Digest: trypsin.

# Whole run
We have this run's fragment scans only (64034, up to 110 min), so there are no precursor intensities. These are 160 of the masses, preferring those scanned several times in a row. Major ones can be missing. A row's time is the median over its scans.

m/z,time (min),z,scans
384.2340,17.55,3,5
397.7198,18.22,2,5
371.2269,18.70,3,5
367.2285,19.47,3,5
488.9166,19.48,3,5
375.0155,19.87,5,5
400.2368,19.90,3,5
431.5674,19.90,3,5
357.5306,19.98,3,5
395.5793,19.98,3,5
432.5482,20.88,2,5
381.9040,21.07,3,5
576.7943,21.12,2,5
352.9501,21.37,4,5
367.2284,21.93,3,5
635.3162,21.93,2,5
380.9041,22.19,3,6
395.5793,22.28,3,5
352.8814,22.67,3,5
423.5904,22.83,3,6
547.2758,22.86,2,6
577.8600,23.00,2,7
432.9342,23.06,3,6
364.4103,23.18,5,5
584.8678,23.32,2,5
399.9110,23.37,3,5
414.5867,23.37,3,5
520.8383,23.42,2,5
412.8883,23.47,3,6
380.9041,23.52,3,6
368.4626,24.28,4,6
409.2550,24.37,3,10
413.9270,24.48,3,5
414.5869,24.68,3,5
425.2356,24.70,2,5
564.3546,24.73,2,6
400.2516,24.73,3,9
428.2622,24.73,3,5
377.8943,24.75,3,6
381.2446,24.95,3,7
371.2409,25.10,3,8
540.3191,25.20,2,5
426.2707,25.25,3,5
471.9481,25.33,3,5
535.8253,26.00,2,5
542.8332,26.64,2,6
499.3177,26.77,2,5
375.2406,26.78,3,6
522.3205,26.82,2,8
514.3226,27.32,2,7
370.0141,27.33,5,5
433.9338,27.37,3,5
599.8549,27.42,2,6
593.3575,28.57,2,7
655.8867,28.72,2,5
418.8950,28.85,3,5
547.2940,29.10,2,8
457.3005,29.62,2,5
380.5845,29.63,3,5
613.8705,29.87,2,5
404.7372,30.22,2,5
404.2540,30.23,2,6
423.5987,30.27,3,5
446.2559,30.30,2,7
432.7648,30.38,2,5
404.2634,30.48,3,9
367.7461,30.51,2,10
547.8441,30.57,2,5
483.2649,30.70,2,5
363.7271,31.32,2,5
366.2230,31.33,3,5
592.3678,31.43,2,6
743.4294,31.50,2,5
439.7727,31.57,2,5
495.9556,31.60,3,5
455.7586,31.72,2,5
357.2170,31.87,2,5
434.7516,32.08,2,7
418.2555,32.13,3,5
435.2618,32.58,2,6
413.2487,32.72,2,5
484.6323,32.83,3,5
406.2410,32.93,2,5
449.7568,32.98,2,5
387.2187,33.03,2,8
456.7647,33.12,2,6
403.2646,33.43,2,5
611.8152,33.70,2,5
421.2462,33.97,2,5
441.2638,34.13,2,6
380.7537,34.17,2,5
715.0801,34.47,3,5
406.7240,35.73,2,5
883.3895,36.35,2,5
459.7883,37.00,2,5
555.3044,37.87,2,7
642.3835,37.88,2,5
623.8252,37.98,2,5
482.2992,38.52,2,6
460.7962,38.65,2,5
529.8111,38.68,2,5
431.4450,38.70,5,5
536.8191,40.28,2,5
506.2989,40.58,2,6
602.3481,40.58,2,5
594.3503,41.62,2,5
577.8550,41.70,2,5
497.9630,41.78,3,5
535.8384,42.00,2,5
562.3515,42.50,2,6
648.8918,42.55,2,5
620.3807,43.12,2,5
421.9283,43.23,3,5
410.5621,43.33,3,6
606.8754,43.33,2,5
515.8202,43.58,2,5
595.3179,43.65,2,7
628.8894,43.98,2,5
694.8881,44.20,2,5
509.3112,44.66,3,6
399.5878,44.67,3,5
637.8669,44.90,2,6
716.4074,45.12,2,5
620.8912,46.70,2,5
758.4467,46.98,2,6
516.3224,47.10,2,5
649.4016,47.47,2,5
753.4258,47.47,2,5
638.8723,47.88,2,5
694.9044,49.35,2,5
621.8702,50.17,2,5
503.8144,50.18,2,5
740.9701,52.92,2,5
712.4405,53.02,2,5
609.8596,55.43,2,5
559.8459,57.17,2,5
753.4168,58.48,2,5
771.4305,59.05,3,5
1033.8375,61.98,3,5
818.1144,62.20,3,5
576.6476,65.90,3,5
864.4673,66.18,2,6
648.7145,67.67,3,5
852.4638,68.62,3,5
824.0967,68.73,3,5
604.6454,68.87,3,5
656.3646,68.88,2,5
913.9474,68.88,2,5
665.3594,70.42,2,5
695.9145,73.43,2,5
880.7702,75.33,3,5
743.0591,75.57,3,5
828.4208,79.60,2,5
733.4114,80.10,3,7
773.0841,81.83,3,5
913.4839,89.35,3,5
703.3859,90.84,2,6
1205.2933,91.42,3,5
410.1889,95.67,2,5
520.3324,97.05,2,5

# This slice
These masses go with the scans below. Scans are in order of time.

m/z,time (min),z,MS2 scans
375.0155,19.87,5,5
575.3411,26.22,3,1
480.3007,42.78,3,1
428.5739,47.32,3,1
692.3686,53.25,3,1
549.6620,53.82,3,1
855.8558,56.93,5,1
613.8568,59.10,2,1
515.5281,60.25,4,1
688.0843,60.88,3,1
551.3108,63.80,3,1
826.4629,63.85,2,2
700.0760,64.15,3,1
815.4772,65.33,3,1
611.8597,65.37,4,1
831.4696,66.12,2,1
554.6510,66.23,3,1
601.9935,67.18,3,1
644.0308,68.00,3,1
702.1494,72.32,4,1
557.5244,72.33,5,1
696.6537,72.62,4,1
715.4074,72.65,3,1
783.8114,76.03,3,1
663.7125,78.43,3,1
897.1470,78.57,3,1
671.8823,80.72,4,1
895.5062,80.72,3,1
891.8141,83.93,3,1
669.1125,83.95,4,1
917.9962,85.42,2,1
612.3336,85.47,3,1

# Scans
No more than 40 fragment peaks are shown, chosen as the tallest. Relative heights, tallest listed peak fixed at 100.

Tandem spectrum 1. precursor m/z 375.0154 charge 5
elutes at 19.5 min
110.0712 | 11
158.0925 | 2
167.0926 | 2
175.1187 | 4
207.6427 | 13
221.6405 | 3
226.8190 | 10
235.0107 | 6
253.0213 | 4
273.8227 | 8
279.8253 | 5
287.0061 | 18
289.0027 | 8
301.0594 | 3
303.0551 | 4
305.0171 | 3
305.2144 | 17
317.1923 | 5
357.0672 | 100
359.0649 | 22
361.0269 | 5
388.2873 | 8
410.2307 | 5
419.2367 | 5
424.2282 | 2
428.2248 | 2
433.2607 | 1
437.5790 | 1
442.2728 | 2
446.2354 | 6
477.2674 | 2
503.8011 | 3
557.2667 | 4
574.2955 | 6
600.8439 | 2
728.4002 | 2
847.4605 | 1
Peak labels:
immonium H	110.0712
y1-NH3	158.0925
y1	175.1187
b1++	221.6405
intact tag	305.2144
y3	317.1923
b5-H2O++	424.2282
y4-H2O	428.2248
b6+++	433.2607
b1	442.2728
y4	446.2354
y10+++	477.2674
y6++	503.8011
y5-NH3	557.2667
y5	574.2955
y8++	600.8439
b4	728.4002
Ranked matches: {"[TMTpro]-HTQGHK[TMTpro]QEAAR": 0.99}

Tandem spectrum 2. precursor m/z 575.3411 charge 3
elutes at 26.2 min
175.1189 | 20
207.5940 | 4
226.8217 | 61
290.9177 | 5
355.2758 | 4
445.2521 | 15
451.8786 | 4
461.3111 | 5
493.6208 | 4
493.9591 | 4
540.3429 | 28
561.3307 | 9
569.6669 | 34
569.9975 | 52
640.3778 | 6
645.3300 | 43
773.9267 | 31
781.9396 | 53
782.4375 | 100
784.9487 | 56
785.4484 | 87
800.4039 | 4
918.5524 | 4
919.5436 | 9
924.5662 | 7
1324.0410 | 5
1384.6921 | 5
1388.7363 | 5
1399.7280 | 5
Peak labels:
y1	175.1189
y4	445.2521
b1	461.3111
b4++	540.3429
p-NH3+++	569.6669
p-NH3+++ iso1	569.9975
b6++	640.3778
y6	645.3300
Ranked matches: {"[TMTpro]-RK[TMTpro]ADAEAQAR": 0.90}

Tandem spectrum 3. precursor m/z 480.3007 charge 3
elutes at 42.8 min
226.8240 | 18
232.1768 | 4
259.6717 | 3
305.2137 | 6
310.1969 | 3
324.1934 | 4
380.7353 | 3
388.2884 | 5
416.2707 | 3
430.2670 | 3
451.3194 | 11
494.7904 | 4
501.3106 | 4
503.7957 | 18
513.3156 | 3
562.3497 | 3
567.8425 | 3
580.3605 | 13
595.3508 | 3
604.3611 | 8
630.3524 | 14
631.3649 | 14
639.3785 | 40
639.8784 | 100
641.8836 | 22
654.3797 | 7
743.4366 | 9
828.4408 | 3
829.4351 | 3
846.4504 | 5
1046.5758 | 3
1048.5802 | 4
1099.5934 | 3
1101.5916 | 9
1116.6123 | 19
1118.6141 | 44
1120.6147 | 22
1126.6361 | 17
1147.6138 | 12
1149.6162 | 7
Peak labels:
b2++	259.6717
intact tag	305.2137
b3++	324.1934
b4++	380.7353
b5++	430.2670
y1	451.3194
b6++	494.7904
b2-NH3	501.3106
y2-H2O	562.3497
y2	580.3605
b3-NH3	630.3524
b4-NH3	743.4366
Ranked matches: {"[TMTpro]-GRELVEK[TMTpro]": 0.90}

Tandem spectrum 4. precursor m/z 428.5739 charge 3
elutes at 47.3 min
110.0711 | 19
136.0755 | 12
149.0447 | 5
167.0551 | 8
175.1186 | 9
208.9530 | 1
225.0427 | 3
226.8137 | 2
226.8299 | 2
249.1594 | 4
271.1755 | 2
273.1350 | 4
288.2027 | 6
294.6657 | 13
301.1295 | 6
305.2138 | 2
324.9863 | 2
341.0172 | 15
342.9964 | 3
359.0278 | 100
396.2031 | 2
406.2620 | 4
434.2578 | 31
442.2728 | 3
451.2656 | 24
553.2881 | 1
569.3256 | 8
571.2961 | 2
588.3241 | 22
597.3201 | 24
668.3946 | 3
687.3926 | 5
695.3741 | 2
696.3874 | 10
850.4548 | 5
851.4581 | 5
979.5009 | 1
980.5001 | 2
Peak labels:
immonium H	110.0711
immonium Y	136.0755
y1	175.1186
y2-NH3	271.1755
internal-HY-CO	273.1350
y2	288.2027
y4++	294.6657
internal-HY	301.1295
intact tag	305.2138
a1	406.2620
b1	434.2578
y3	451.2656
a2	569.3256
y4-NH3	571.2961
y4	588.3241
b2	597.3201
a3	668.3946
y5	687.3926
b3	696.3874
y6	850.4548
y6 iso1	851.4581
Ranked matches: {"[TMTpro]-EYVHYIR": 0.65, "[TMTpro]-EYVHYLR": 0.35}

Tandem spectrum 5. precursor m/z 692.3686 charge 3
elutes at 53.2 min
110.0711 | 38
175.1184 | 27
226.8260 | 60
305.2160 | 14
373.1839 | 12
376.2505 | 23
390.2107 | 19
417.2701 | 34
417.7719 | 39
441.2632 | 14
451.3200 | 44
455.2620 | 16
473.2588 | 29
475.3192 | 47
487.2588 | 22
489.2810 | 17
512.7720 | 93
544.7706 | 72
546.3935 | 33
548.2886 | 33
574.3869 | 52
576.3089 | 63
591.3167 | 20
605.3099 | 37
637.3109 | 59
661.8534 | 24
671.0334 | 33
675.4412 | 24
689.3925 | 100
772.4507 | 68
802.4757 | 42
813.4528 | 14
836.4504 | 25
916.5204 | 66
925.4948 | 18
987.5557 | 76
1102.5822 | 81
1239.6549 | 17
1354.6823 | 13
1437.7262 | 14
Peak labels:
immonium H	110.0711
y1	175.1184
intact tag	305.2160
y3-NH3	373.1839
b1	376.2505
y3	390.2107
b2	475.3192
b6++	487.2588
y4	489.2810
b7++	544.7706
a3	546.3935
b3	574.3869
y5	576.3089
b9++	637.3109
p-CH4SO+++	671.0334
y6	689.3925
b5-CH4SO	772.4507
y7	802.4757
b5	836.4504
y8	916.5204
y9	987.5557
y10	1102.5822
Ranked matches: {"[TMTpro]-AVVM[Oxidation]DHDANIISVSQR": 0.99}

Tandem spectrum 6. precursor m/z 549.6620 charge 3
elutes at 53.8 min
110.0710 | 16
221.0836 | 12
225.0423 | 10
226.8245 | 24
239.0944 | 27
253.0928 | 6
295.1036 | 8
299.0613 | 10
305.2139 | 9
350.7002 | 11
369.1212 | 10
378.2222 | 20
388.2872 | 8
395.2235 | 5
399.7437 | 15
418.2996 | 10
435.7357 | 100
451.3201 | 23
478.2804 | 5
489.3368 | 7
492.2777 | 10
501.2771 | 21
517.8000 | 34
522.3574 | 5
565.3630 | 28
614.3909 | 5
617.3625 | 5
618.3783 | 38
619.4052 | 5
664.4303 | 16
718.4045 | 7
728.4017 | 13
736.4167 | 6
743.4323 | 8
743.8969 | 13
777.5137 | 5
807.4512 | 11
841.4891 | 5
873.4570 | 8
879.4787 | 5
Peak labels:
immonium H	110.0710
internal-HD	253.0928
intact tag	305.2139
b4++	378.2222
b1	418.2996
b5++	435.7357
y1	451.3201
b2	489.3368
b6++	492.2777
y2	565.3630
b3	618.3783
y3	664.4303
y4	777.5137
Ranked matches: {"[TMTpro]-LAEHDLVNK[TMTpro]": 0.99}
Likely interfering peptide: [TMTpro]-ATGTTAINLPAGTR (3+), giving y5 501.2771, y7 728.4017, b5 736.4167, b6 807.4512, y8 841.4891

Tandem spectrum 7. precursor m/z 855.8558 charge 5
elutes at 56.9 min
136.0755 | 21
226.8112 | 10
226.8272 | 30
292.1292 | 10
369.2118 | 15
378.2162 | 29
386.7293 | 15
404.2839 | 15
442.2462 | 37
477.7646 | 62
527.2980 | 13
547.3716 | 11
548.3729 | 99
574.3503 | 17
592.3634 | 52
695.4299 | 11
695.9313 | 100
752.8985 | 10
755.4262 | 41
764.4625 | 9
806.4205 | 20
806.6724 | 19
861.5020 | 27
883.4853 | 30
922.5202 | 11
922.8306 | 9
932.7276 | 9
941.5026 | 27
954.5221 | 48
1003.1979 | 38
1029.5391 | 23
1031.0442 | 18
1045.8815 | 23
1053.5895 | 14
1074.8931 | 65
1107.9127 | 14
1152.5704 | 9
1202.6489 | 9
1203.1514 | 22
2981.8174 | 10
Peak labels:
immonium Y	136.0755
internal-YQ	292.1292
b1	404.2839
y2	548.3729
b3-H2O	574.3503
b3	592.3634
y7++	695.9313
b4	755.4262
y5	861.5020
b5	883.4853
y20+++	941.5026
b6	954.5221
y22+++	1003.1979
y24+++	1045.8815
b7	1053.5895
y25+++	1074.8931
y26+++	1107.9127
b20++	1152.5704
Ranked matches: {"[TMTpro]-VSTYQAVSGAGQGGHDELIEQTTNHPK[TMTpro]PTDPK[TMTpro]": 0.90}

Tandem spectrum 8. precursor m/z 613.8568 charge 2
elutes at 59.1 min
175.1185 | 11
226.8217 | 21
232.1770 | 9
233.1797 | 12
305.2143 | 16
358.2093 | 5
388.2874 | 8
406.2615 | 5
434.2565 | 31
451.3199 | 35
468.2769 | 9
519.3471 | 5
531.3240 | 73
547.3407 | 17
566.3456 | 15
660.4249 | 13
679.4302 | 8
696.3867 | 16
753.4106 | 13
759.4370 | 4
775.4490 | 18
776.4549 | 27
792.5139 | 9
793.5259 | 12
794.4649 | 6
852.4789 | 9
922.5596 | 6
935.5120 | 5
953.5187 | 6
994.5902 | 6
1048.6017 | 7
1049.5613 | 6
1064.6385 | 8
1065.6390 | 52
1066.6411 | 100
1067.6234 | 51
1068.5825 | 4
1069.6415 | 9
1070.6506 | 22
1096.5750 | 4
Peak labels:
y1	175.1185
intact tag	305.2143
y3-NH3	358.2093
b1	468.2769
y5	531.3240
b3	696.3867
b4	753.4106
y7	759.4370
b5	852.4789
b6-H2O	935.5120
b6	953.5187
Ranked matches: {"[TMTpro]-YLDGVTVR": 0.99}

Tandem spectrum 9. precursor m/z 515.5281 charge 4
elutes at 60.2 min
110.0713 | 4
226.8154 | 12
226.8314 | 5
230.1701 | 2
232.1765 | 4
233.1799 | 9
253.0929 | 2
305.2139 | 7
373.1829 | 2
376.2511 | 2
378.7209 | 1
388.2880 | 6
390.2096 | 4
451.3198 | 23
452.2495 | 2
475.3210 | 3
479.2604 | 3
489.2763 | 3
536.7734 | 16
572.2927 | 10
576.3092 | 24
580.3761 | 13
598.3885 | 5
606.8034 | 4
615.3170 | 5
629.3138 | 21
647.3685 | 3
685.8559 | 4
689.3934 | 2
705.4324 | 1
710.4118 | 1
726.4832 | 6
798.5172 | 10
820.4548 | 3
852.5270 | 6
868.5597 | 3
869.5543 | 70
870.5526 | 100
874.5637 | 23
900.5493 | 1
Against scan 5, this peptide measures about 16.00 Da lighter. Shared peaks include that scan's b1, b2, y3, y4, y5 and y6. Moved by the same mass, divided by the ion's charge: scan 5's b5 to 820.4548, b6++ to 479.2604, b7++ to 536.7734, b9++ to 629.3138.
Peak labels:
immonium H	110.0713
intact tag	305.2139
y3-NH3	373.1829
b1	376.2511
y3	390.2096
b2	475.3210
b6++	479.2604
y4	489.2763
b7++	536.7734
b8++	572.2927
y5	576.3092
b9++	629.3138
b10++	685.8559
y6	689.3934
b4	705.4324
b5	820.4548
Ranked matches: {"[TMTpro]-AVVMDHDANIISVSQR": 0.99}

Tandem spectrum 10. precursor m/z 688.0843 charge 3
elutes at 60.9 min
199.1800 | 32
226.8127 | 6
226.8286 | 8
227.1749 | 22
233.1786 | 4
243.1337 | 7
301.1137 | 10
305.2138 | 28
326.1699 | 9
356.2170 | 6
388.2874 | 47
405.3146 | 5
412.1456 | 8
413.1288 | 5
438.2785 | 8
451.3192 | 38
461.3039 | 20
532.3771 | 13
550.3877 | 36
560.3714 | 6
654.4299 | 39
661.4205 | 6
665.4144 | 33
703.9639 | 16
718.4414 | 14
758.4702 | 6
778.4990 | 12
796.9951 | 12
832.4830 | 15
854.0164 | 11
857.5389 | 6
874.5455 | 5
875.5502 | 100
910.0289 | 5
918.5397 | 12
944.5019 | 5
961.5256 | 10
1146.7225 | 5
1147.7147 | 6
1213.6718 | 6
Peak labels:
a2	199.1800
b2	227.1749
internal-LE	243.1337
internal-ENG	301.1137
intact tag	305.2138
internal-PLD	326.1699
b3	356.2170
y5++	438.2785
y1	451.3192
y2-H2O	532.3771
y2	550.3877
y6++	654.4299
internal-EVK[TMTpro]	661.4205
y3	665.4144
y7++	703.9639
internal-GEVK[TMTpro]	718.4414
internal-EVK[TMTpro]P	758.4702
y4	778.4990
y9++	796.9951
y10++	854.0164
y5-H2O	857.5389
y5	875.5502
y11-NH3++	910.0289
y11++	918.5397
Ranked matches: {"ILENGEVK[TMTpro]PLDVK[TMTpro]": 0.99}

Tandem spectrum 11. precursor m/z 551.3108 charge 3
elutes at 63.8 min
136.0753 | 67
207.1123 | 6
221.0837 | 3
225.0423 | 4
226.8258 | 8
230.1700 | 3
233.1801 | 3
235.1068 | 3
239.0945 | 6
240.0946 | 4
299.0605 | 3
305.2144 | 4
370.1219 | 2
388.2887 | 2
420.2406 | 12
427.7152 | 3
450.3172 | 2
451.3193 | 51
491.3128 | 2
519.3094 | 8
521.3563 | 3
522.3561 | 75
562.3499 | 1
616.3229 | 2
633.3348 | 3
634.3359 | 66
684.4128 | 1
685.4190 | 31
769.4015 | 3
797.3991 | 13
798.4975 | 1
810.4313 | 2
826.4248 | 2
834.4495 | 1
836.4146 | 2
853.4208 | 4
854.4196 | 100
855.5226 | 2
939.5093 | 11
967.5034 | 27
Peak labels:
immonium Y	136.0753
internal-YA-CO	207.1123
internal-YA	235.1068
intact tag	305.2144
b1	420.2406
y1	451.3193
a2	491.3128
b2	519.3094
y2	522.3561
b3-H2O	616.3229
b3	634.3359
y3	685.4190
a4	769.4015
b4	797.3991
y4	798.4975
a5	826.4248
b5-H2O	836.4146
b5	854.4196
y5	855.5226
a6	939.5093
b6	967.5034
Ranked matches: {"[TMTpro]-DVDYGLYAK[TMTpro]": 0.99}

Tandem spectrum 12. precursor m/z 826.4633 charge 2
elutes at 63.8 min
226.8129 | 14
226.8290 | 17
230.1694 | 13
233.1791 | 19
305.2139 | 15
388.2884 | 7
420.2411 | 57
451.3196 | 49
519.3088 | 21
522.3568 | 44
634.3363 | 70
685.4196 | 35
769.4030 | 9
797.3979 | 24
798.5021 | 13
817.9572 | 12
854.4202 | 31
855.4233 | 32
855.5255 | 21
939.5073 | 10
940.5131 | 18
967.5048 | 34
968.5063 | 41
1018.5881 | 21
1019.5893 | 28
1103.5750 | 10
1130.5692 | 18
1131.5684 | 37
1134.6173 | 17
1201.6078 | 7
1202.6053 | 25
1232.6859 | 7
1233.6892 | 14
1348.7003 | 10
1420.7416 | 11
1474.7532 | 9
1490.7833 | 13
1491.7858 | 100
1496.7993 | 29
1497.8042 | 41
Same neutral mass as scan 11, in a different charge state and at about the same time. The peaks in common include scan 11's b4, b5, b6, y1, y2, y3, y4 and y5.
Peak labels:
intact tag	305.2139
b1	420.2411
y1	451.3196
b2	519.3088
y2	522.3568
b3	634.3363
y3	685.4196
a4	769.4030
b4	797.3979
y4	798.5021
b5	854.4202
b5 iso1	855.4233
y5	855.5255
a6	939.5073
b6	967.5048
b6 iso1	968.5063
y6	1018.5881
b7	1130.5692
b8	1201.6078
y8	1232.6859
Ranked matches: {"[TMTpro]-DVDYGLYAK[TMTpro]": 0.99}

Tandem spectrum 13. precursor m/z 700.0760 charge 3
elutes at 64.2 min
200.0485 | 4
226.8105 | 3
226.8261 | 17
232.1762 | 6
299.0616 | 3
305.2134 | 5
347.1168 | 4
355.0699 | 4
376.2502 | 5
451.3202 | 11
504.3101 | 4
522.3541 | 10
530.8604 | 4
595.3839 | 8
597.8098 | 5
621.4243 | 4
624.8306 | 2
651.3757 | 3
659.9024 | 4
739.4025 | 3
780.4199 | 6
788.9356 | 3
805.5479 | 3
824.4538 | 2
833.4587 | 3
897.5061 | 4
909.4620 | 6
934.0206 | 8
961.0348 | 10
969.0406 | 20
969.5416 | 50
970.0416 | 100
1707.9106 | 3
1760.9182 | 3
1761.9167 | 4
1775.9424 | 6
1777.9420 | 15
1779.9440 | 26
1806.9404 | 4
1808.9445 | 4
Peak labels:
intact tag	305.2134
b1	376.2502
y1	451.3202
b2	504.3101
y2	522.3541
y7++	530.8604
y8++	595.3839
b7++	597.8098
y3	621.4243
b3	651.3757
y9++	659.9024
b10++	739.4025
b4	780.4199
b11++	788.9356
y5	805.5479
b12++	824.4538
b5	909.4620
Ranked matches: {"[TMTpro]-AQFEEERVALVAK[TMTpro]": 0.99}

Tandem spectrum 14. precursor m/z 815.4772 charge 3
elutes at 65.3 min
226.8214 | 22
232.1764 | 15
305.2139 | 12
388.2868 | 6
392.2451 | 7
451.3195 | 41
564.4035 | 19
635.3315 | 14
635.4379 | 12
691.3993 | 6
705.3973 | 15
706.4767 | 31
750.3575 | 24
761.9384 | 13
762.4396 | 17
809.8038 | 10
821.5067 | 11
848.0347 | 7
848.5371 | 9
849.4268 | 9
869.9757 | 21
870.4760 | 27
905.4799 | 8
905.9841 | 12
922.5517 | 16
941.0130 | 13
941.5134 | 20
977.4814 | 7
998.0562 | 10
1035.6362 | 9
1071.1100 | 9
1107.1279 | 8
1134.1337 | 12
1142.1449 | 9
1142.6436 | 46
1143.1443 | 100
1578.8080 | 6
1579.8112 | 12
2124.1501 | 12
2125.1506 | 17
Peak labels:
intact tag	305.2139
b1	392.2451
y1	451.3195
y2	564.4035
b3	635.3315
y3	635.4379
b7++	705.3973
y4	706.4767
b4	750.3575
b8++	761.9384
b8++ iso1	762.4396
p-NH3+++	809.8038
y5	821.5067
y10++	848.0347
y10++ iso1	848.5371
b5	849.4268
b10++	869.9757
b10++ iso1	870.4760
y6	922.5517
b12++	941.0130
b12++ iso1	941.5134
b6	977.4814
y7	1035.6362
Ranked matches: {"[TMTpro]-SQDDVQK[TMTpro]LTDAAIK[TMTpro]": 0.99}

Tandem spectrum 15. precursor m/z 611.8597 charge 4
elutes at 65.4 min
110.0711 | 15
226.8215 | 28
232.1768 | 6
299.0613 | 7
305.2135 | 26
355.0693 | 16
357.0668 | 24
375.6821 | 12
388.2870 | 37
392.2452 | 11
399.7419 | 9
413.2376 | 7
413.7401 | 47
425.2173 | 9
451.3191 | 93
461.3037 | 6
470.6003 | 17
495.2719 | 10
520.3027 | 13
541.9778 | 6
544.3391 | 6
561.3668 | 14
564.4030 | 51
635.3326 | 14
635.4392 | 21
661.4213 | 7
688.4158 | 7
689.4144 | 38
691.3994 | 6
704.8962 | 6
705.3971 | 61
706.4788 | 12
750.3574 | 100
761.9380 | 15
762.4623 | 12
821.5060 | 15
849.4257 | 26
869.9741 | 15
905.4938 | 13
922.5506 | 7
The same neutral mass as scan 14, at another charge and at about the same time. The peaks in common include that scan's b8++, b10++, y1, y2, y3, y4, y5 and y6.
Peak labels:
intact tag	305.2135
b1	392.2452
y1	451.3191
b2	520.3027
internal-QK[TMTpro]	561.3668
y2	564.4030
b3	635.3326
y3	635.4392
b7++	705.3971
y4	706.4788
b4	750.3574
b8++	761.9380
internal-K[TMTpro]LTD	762.4623
y5	821.5060
b5	849.4257
b10++	869.9741
b11++	905.4938
y6	922.5506
Ranked matches: {"[TMTpro]-SQDDVQK[TMTpro]LTDAAIK[TMTpro]": 0.99}

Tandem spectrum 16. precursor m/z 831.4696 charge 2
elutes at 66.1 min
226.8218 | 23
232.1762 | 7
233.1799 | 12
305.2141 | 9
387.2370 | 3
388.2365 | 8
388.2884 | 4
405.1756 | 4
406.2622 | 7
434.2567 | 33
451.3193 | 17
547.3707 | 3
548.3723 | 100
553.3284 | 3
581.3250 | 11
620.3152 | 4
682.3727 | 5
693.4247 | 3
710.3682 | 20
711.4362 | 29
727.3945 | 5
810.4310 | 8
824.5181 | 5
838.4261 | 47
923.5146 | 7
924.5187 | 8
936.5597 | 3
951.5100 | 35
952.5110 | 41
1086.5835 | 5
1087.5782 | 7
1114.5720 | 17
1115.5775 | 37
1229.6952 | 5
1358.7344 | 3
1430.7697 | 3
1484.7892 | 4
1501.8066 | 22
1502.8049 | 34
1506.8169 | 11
Peak labels:
intact tag	305.2141
internal-FEQ	405.1756
a1	406.2622
b1	434.2567
y1	451.3193
y2	548.3723
a2	553.3284
b2	581.3250
a3	682.3727
y3-H2O	693.4247
b3	710.3682
y3	711.4362
a4	810.4310
y4	824.5181
b4	838.4261
a5	923.5146
a5 iso1	924.5187
b5	951.5100
b5 iso1	952.5110
a6	1086.5835
b6	1114.5720
Ranked matches: {"[TMTpro]-EFEQIYPK[TMTpro]": 0.99}

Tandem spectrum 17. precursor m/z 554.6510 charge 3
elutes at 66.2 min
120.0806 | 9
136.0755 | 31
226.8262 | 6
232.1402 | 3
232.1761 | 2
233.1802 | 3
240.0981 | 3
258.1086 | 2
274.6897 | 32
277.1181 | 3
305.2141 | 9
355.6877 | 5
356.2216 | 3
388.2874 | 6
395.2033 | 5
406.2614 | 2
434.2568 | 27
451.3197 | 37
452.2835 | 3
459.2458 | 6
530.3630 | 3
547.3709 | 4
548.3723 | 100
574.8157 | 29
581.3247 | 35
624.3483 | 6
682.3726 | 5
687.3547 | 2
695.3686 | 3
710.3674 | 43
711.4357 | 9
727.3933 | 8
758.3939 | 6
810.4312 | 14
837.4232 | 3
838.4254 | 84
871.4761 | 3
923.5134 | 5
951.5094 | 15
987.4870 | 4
Same neutral mass as scan 16, in a different charge state and at about the same time. Shared peaks include that scan's b1, b2, b3, b4, b5, y1, y2 and y3.
Peak labels:
immonium F	120.0806
immonium Y	136.0755
internal-EQ-H2O	240.0981
internal-EQ	258.1086
y2++	274.6897
internal-FE	277.1181
intact tag	305.2141
y3++	356.2216
a1	406.2614
b1	434.2568
y1	451.3197
y2-H2O	530.3630
y2	548.3723
b2	581.3247
a3	682.3726
b3	710.3674
y3	711.4357
a4	810.4312
b4	838.4254
a5	923.5134
b5	951.5094
Ranked matches: {"[TMTpro]-EFEQIYPK[TMTpro]": 0.99}

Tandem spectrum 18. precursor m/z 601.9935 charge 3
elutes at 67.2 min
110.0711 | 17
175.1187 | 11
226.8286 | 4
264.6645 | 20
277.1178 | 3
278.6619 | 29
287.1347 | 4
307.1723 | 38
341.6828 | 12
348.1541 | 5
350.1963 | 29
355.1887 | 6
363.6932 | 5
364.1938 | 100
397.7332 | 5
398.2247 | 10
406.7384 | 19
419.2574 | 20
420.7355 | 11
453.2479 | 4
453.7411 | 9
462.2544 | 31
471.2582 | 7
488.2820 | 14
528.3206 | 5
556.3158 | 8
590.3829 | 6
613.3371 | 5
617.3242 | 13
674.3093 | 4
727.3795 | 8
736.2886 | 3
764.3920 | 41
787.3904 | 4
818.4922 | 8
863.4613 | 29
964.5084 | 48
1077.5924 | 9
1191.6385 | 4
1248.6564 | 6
Peak labels:
immonium H	110.0711
y1	175.1187
internal-FE	277.1178
b3++	278.6619
y2-NH3	287.1347
b4++	307.1723
internal-FEA	348.1541
b5-H2O++	355.1887
b5++	364.1938
b2	419.2574
b6++	420.7355
b7-H2O++	462.2544
b7++	471.2582
y4	488.2820
a3	528.3206
b3	556.3158
b4	613.3371
y5	617.3242
b5	727.3795
y6	764.3920
y7	863.4613
y8	964.5084
y9	1077.5924
y10	1191.6385
y11	1248.6564
Ranked matches: {"[TMTpro]-GGHGNITVFEALER": 0.99}

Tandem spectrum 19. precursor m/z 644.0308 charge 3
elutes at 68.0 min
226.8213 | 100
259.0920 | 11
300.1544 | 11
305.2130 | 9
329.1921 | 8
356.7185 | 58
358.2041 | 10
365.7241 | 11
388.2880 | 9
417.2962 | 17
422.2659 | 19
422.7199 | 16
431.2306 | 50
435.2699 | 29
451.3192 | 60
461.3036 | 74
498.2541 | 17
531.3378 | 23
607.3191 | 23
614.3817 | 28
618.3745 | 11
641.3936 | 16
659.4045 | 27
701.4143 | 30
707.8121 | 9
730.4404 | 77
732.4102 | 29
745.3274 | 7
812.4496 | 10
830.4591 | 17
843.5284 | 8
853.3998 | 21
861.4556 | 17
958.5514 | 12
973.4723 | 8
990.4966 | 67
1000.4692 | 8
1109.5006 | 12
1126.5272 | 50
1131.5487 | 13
Peak labels:
internal-AID	300.1544
intact tag	305.2130
y1	451.3192
b2	461.3036
internal-PTAID	498.2541
y2	614.3817
b4-H2O	641.3936
b4	659.4045
y3	701.4143
b5	730.4404
y4-H2O	812.4496
y4	830.4591
b6	843.5284
b7	958.5514
Ranked matches: {"[TMTpro]-GVPTAIDAAESYK[TMTpro]": 0.99}
Likely interfering peptide: [TMTpro]-FNDGDFLR (2+), giving y3 435.2699, y5 607.3191, b5 853.3998, b6 1000.4692

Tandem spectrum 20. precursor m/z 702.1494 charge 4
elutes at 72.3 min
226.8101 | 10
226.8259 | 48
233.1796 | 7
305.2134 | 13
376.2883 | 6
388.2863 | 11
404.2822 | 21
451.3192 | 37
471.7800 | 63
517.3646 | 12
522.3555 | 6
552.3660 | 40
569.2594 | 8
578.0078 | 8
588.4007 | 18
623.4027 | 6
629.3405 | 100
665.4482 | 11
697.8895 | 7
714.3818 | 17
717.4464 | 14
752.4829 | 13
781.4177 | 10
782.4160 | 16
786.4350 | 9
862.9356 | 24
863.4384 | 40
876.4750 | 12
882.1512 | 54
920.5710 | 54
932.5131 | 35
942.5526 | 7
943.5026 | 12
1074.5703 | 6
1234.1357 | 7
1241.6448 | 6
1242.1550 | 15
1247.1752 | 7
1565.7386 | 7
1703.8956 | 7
Peak labels:
intact tag	305.2134
a1	376.2883
b1	404.2822
y1	451.3192
b2	517.3646
y2	552.3660
y10+++	578.0078
b3	588.4007
y3	665.4482
p-NH3++++	697.8895
b4	717.4464
y4	752.4829
y6	920.5710
b12++	943.5026
b8	1074.5703
Ranked matches: {"[TMTpro]-VLAEGNADEK[TMTpro]LDPASLTK[TMTpro], carrying a sodium ion in place of a proton (+21.982 Da) at an undetermined site": 0.90}

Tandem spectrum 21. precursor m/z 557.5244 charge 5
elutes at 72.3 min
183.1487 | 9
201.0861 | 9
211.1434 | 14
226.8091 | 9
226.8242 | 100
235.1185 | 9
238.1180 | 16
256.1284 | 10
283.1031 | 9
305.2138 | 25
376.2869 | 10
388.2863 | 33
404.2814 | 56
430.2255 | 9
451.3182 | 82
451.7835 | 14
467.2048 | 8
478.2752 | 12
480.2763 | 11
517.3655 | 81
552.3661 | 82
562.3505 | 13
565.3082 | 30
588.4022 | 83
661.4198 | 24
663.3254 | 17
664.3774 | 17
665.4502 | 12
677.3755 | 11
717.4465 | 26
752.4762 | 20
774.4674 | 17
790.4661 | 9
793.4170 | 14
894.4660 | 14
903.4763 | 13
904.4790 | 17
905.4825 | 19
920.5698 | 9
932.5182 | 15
Relative to scan 20, this peptide measures about 21.98 Da lighter. Recurring here: that scan's b2, b3, b4, y1, y2, y3, y4 and y6. Moved by the same mass, divided by the ion's charge: that scan's b12++ to 932.5182.
Peak labels:
internal-AE	201.0861
internal-PAS-H2O	238.1180
internal-PAS	256.1284
intact tag	305.2138
a1	376.2869
b1	404.2814
y1	451.3182
y6-H2O++	451.7835
b2	517.3655
y2	552.3661
internal-EK[TMTpro]	562.3505
b3	588.4022
internal-K[TMTpro]LD	661.4198
y3	665.4502
internal-DEK[TMTpro]	677.3755
b4	717.4465
y4	752.4762
b5	774.4674
internal-DEK[TMTpro]L	790.4661
y6	920.5698
b12++	932.5182
Ranked matches: {"[TMTpro]-VLAEGNADEK[TMTpro]LDPASLTK[TMTpro]": 0.99}

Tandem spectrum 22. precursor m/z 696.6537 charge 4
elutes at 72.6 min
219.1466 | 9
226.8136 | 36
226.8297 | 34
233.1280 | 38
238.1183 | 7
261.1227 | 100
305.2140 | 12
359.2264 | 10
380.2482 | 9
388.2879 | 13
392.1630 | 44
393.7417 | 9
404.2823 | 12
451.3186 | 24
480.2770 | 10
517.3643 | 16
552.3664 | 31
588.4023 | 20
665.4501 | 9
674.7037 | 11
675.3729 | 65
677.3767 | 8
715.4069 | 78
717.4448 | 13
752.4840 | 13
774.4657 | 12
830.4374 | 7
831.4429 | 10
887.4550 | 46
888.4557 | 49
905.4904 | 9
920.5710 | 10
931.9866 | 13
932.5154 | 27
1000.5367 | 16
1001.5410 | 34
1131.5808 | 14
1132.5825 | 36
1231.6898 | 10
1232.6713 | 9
The same neutral mass as scan 21, at another charge and at about the same time. Shared peaks include that scan's b4, b5, b12++, y1, y2, y3, y4 and y6.
Peak labels:
intact tag	305.2140
b1	404.2823
y1	451.3186
b2	517.3643
y2	552.3664
b3	588.4023
y3	665.4501
internal-DEK[TMTpro]	677.3767
b4	717.4448
y4	752.4840
b5	774.4657
y6	920.5710
b12++	932.5154
Ranked matches: {"[TMTpro]-VLAEGNADEK[TMTpro]LDPASLTK[TMTpro]": 0.99}

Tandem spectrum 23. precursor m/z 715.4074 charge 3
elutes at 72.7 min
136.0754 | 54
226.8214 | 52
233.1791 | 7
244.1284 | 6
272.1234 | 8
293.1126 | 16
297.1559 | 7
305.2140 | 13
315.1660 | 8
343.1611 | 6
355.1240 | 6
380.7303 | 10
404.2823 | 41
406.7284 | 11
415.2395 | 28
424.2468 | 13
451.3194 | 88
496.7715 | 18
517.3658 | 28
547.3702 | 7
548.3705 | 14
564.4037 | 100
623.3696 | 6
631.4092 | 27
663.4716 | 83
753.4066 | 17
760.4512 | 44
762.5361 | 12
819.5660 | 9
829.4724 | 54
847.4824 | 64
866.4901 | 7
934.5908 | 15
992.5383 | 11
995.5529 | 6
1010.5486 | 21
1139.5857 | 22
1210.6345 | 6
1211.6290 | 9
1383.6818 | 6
Peak labels:
immonium Y	136.0754
internal-N[Deamidated]GV	272.1234
internal-YE	293.1126
intact tag	305.2140
internal-AN[Deamidated]GV	343.1611
b1	404.2823
y1	451.3194
b2	517.3658
y2	564.4037
b3	631.4092
y3	663.4716
b4	760.4512
y4	762.5361
y5	819.5660
b5-H2O	829.4724
b5	847.4824
y6	934.5908
b6-H2O	992.5383
b6	1010.5486
b7	1139.5857
b8	1210.6345
Ranked matches: {"[TMTpro]-VLNESYEAN[Deamidated]GVVLK[TMTpro]": 0.99}

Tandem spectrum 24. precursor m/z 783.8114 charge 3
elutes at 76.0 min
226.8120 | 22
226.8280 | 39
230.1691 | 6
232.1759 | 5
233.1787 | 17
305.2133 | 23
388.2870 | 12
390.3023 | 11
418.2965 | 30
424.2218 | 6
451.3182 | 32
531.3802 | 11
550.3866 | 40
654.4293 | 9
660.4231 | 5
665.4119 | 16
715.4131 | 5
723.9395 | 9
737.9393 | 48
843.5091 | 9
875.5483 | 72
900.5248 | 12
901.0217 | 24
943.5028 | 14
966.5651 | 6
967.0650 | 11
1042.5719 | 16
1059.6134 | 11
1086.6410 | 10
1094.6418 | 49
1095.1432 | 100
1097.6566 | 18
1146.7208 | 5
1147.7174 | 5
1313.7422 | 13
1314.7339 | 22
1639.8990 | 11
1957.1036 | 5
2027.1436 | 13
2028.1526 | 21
Compared with scan 10, the neutral mass is about 287.18 Da heavier. Shared peaks include scan 10's y1, y2, y3, y5 and y6++.
Peak labels:
intact tag	305.2133
a1	390.3023
b1	418.2965
y1	451.3182
b2	531.3802
y2	550.3866
y6++	654.4293
b3	660.4231
y3	665.4119
b8++	737.9393
y5	875.5483
b11++	900.5248
y11-H2O++	901.0217
b6	943.5028
y12++	966.5651
y12++ iso1	967.0650
b7	1042.5719
Ranked matches: {"[TMTpro]-ILEN[Ammonia-loss]GEVK[TMTpro]PLDVK[TMTpro]": 0.70}

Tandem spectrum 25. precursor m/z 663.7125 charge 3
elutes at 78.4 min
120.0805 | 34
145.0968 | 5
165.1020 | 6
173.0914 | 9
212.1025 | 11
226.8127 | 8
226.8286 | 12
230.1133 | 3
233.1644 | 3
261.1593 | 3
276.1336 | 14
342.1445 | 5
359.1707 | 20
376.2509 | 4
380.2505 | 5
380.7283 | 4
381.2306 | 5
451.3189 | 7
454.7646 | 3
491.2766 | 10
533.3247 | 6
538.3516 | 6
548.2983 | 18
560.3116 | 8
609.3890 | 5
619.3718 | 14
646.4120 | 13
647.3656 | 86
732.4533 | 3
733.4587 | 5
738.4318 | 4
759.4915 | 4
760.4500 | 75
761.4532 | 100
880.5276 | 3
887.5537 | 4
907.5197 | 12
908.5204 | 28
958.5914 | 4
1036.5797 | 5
Peak labels:
y1	451.3189
b2	533.3247
y2	538.3516
y3	609.3890
b3	646.4120
y4	738.4318
b4	759.4915
b5	887.5537
b6	958.5914
Ranked matches: {"[TMTpro]-EVILQAYEEASK[TMTpro] isolated at M+1": 0.90}

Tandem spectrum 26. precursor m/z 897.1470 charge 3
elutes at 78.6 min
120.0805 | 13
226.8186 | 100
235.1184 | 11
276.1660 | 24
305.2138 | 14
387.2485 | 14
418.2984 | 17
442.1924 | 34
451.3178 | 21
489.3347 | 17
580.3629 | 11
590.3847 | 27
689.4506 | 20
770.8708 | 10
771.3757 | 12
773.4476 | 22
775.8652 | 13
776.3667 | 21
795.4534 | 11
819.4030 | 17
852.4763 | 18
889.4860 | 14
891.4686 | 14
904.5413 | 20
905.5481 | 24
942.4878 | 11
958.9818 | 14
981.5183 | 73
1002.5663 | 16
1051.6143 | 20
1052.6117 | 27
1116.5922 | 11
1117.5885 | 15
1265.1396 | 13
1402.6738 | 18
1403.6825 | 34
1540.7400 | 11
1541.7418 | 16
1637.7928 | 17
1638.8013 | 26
Peak labels:
immonium F	120.0805
intact tag	305.2138
internal-PTQD	442.1924
y1	451.3178
y2	580.3629
y4	795.4534
b5	852.4763
p-NH3+++	891.4686
y5	942.4878
b6	981.5183
Ranked matches: {"[TMTpro]-VFDSVEPTQDIVIM[Oxidation]NTEK[TMTpro]": 0.90}
Likely interfering peptide: [TMTpro]-IATVTNFPHGNDDIDIALAETR (3+), giving y2 276.1660, b2 489.3347, b3 590.3847, b4 689.4506, y7 773.4476, b6 904.5413, b7 1051.6143, y10 1116.5922, y13 1402.6738

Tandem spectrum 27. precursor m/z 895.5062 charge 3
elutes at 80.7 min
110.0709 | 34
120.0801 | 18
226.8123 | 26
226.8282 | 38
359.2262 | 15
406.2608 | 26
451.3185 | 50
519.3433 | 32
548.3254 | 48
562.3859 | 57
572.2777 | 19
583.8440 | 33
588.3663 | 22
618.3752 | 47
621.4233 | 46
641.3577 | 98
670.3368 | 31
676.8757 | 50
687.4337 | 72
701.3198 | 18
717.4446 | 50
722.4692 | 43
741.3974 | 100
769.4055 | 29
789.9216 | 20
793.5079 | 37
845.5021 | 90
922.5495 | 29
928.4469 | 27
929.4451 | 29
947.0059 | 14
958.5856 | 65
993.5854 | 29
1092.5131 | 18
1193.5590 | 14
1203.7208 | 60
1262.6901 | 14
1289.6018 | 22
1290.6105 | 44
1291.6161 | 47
Peak labels:
immonium H	110.0709
a1	406.2608
y1	451.3185
a2	519.3433
b7++	548.3254
b8++	583.8440
b3	618.3752
y3	621.4233
b9++	641.3577
b10++	676.8757
b4	717.4446
y4	722.4692
b11++	741.3974
b12++	789.9216
y5	793.5079
b5	845.5021
y6	922.5495
b6	958.5856
y7	993.5854
y9	1203.7208
Ranked matches: {"[TMTpro]-ELAVQIHADAEPLAEATGLK[TMTpro]": 0.99}

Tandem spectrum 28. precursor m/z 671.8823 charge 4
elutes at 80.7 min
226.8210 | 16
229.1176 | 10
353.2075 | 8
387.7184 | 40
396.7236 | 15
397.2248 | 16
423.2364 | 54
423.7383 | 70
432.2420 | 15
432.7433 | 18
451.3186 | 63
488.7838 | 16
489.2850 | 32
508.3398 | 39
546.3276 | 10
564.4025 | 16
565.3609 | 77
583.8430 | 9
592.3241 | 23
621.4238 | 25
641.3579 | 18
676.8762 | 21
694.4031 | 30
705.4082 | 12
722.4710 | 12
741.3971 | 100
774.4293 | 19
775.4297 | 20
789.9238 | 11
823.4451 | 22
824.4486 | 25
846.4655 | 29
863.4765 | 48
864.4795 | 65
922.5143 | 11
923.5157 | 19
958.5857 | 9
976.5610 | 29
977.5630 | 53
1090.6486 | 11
The same neutral mass as scan 27, at another charge and at about the same time. Shared peaks include that scan's b8++, b9++, b10++, b11++, b12++, y1, y3 and y4.
Peak labels:
y1	451.3186
y7-NH3++	488.7838
y2	564.4025
b8++	583.8430
y3	621.4238
b9++	641.3579
b10++	676.8762
y4	722.4710
b11++	741.3971
b12++	789.9238
b13++	846.4655
b6	958.5857
y7-NH3	976.5610
Ranked matches: {"[TMTpro]-ELAVQIHADAEPLAEATGLK[TMTpro]": 0.99}
Likely interfering peptide: [TMTpro]-ASEISALIVEEGGK[TMTpro] (3+), giving y2 508.3398, y3 565.3609, b3 592.3241, y4 694.4031, b4 705.4082, y5 823.4451, b6 863.4765, y6 922.5143

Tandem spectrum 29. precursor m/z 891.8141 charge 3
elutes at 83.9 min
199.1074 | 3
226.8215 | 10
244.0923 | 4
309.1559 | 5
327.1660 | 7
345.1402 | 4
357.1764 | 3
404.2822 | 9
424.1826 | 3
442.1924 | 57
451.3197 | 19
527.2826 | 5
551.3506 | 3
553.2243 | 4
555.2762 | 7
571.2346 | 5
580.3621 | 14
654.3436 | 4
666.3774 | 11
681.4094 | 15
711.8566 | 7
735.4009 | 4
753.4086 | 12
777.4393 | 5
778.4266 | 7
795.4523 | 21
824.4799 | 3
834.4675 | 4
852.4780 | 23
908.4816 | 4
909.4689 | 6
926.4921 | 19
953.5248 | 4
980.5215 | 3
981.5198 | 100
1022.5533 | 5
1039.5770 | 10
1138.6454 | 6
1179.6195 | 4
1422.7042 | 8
Relative to scan 26, this peptide measures about 16.00 Da lighter. The peaks in common include scan 26's b5, b6, y1, y2 and y4. Shifted by that mass: scan 26's y5 to 926.4921.
Peak labels:
internal-PT	199.1074
internal-QD	244.0923
internal-PTQ-H2O	309.1559
internal-PTQ	327.1660
internal-TQD	345.1402
internal-QDI	357.1764
b1	404.2822
internal-PTQD	442.1924
y1	451.3197
b2	551.3506
internal-PTQDI	555.2762
y2	580.3621
internal-PTQDIV	654.3436
b3	666.3774
y3	681.4094
b4-H2O	735.4009
b4	753.4086
y4-H2O	777.4393
y4-NH3	778.4266
y4	795.4523
a5	824.4799
b5-H2O	834.4675
b5	852.4780
y5-H2O	908.4816
y5-NH3	909.4689
y5	926.4921
a6	953.5248
b6	981.5198
y6-NH3	1022.5533
y6	1039.5770
y7	1138.6454
b8	1179.6195
b10	1422.7042
Ranked matches: {"[TMTpro]-VFDSVEPTQDIVIMNTEK[TMTpro]": 0.99}

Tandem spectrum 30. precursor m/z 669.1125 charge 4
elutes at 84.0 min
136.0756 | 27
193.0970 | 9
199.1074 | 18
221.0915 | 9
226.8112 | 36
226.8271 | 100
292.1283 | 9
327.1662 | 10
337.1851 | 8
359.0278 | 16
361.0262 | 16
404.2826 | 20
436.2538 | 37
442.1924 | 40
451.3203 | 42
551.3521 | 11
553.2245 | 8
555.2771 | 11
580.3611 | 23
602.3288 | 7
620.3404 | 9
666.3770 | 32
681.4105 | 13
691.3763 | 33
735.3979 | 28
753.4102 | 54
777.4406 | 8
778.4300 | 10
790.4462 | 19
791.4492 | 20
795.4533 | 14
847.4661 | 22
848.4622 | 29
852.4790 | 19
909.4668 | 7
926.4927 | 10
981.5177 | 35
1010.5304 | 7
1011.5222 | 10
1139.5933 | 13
Same neutral mass as scan 29, at another charge and at about the same time. The peaks in common include scan 29's b4, b5, b6, y1, y2, y3, y4 and y5.
Peak labels:
internal-PTQ	327.1662
b1	404.2826
internal-PTQD	442.1924
y1	451.3203
b2	551.3521
internal-PTQDI	555.2771
y2	580.3611
b3	666.3770
y3	681.4105
b4-H2O	735.3979
b4	753.4102
y4-H2O	777.4406
y4-NH3	778.4300
y4	795.4533
b5	852.4790
y5-NH3	909.4668
y5	926.4927
b6	981.5177
Ranked matches: {"[TMTpro]-VFDSVEPTQDIVIMNTEK[TMTpro]": 0.99}

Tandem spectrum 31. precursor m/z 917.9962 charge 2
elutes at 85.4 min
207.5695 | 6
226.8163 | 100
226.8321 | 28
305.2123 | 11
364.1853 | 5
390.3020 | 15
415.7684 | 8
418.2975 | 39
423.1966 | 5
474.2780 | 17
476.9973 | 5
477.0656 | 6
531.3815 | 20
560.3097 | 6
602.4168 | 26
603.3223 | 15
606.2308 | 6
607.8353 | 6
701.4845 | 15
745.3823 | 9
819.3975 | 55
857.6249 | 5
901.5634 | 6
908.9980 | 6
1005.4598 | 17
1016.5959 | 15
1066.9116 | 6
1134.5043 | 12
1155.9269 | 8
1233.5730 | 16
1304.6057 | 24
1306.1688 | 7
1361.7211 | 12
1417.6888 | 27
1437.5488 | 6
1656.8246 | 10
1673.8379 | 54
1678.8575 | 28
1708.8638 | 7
Peak labels:
intact tag	305.2123
a1	390.3020
b1	418.2975
y3	474.2780
b2	531.3815
b3	602.4168
y4	603.3223
b4	701.4845
y6	819.3975
b6	901.5634
y8	1005.4598
b7	1016.5959
y9	1134.5043
y10	1233.5730
y11	1304.6057
y12	1417.6888
Ranked matches: {"[TMTpro]-LLAVEADSEEWIR": 0.99}

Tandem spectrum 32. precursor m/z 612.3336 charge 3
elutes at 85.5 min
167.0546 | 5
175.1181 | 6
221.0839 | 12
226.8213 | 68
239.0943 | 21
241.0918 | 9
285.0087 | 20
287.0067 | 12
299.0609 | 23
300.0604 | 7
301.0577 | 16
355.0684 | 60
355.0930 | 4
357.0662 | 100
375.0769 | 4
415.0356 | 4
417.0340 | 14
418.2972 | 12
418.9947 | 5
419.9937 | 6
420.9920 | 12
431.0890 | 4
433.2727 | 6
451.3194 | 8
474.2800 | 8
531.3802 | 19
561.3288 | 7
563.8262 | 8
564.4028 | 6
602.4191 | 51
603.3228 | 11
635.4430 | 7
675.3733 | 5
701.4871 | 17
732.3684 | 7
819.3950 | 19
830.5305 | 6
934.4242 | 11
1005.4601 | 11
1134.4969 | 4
Same neutral mass as scan 31, in a different charge state and at about the same time. Recurring here: that scan's b2, b3, b4, y3, y4, y6, y8 and y9.
Peak labels:
y1	175.1181
b1	418.2972
y3	474.2800
b2	531.3802
b3	602.4191
y4	603.3228
b4	701.4871
y5	732.3684
y6	819.3950
b5	830.5305
y7	934.4242
y8	1005.4601
y9	1134.4969
Ranked matches: {"[TMTpro]-LLAVEADSEEWIR": 0.99}

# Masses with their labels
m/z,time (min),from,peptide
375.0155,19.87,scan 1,[TMTpro]-HTQGHK[TMTpro]QEAAR
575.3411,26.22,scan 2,[TMTpro]-RK[TMTpro]ADAEAQAR
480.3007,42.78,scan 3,[TMTpro]-GRELVEK[TMTpro]
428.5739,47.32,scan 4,[TMTpro]-EYVHYIR (I or L uncertain)
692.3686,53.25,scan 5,[TMTpro]-AVVM[Oxidation]DHDANIISVSQR
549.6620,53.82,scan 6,[TMTpro]-LAEHDLVNK[TMTpro]
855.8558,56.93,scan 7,[TMTpro]-VSTYQAVSGAGQGGHDELIEQTTNHPK[TMTpro]PTDPK[TMTpro]
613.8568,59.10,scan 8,[TMTpro]-YLDGVTVR
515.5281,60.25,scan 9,[TMTpro]-AVVMDHDANIISVSQR
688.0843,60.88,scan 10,ILENGEVK[TMTpro]PLDVK[TMTpro]
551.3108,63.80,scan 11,[TMTpro]-DVDYGLYAK[TMTpro]
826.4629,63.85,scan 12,[TMTpro]-DVDYGLYAK[TMTpro]
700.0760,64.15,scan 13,[TMTpro]-AQFEEERVALVAK[TMTpro]
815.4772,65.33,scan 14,[TMTpro]-SQDDVQK[TMTpro]LTDAAIK[TMTpro]
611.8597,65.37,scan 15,[TMTpro]-SQDDVQK[TMTpro]LTDAAIK[TMTpro]
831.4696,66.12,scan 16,[TMTpro]-EFEQIYPK[TMTpro]
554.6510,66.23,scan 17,[TMTpro]-EFEQIYPK[TMTpro]
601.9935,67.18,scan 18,[TMTpro]-GGHGNITVFEALER
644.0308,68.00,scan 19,[TMTpro]-GVPTAIDAAESYK[TMTpro]
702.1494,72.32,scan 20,[TMTpro]-VLAEGNADEK[TMTpro]LDPASLTK[TMTpro] with a sodium ion in place of a proton (+21.982 Da); the site is not settled
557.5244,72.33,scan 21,[TMTpro]-VLAEGNADEK[TMTpro]LDPASLTK[TMTpro]
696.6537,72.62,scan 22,[TMTpro]-VLAEGNADEK[TMTpro]LDPASLTK[TMTpro]
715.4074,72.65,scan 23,[TMTpro]-VLNESYEAN[Deamidated]GVVLK[TMTpro]
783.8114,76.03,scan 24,[TMTpro]-ILEN[Ammonia-loss]GEVK[TMTpro]PLDVK[TMTpro] (uncertain)
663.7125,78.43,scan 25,[TMTpro]-EVILQAYEEASK[TMTpro] isolated at M+1
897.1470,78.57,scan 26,[TMTpro]-VFDSVEPTQDIVIM[Oxidation]NTEK[TMTpro]
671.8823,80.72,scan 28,[TMTpro]-ELAVQIHADAEPLAEATGLK[TMTpro]
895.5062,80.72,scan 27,[TMTpro]-ELAVQIHADAEPLAEATGLK[TMTpro]
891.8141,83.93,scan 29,[TMTpro]-VFDSVEPTQDIVIMNTEK[TMTpro]
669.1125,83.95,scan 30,[TMTpro]-VFDSVEPTQDIVIMNTEK[TMTpro]
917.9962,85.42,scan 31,[TMTpro]-LLAVEADSEEWIR
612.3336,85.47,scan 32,[TMTpro]-LLAVEADSEEWIR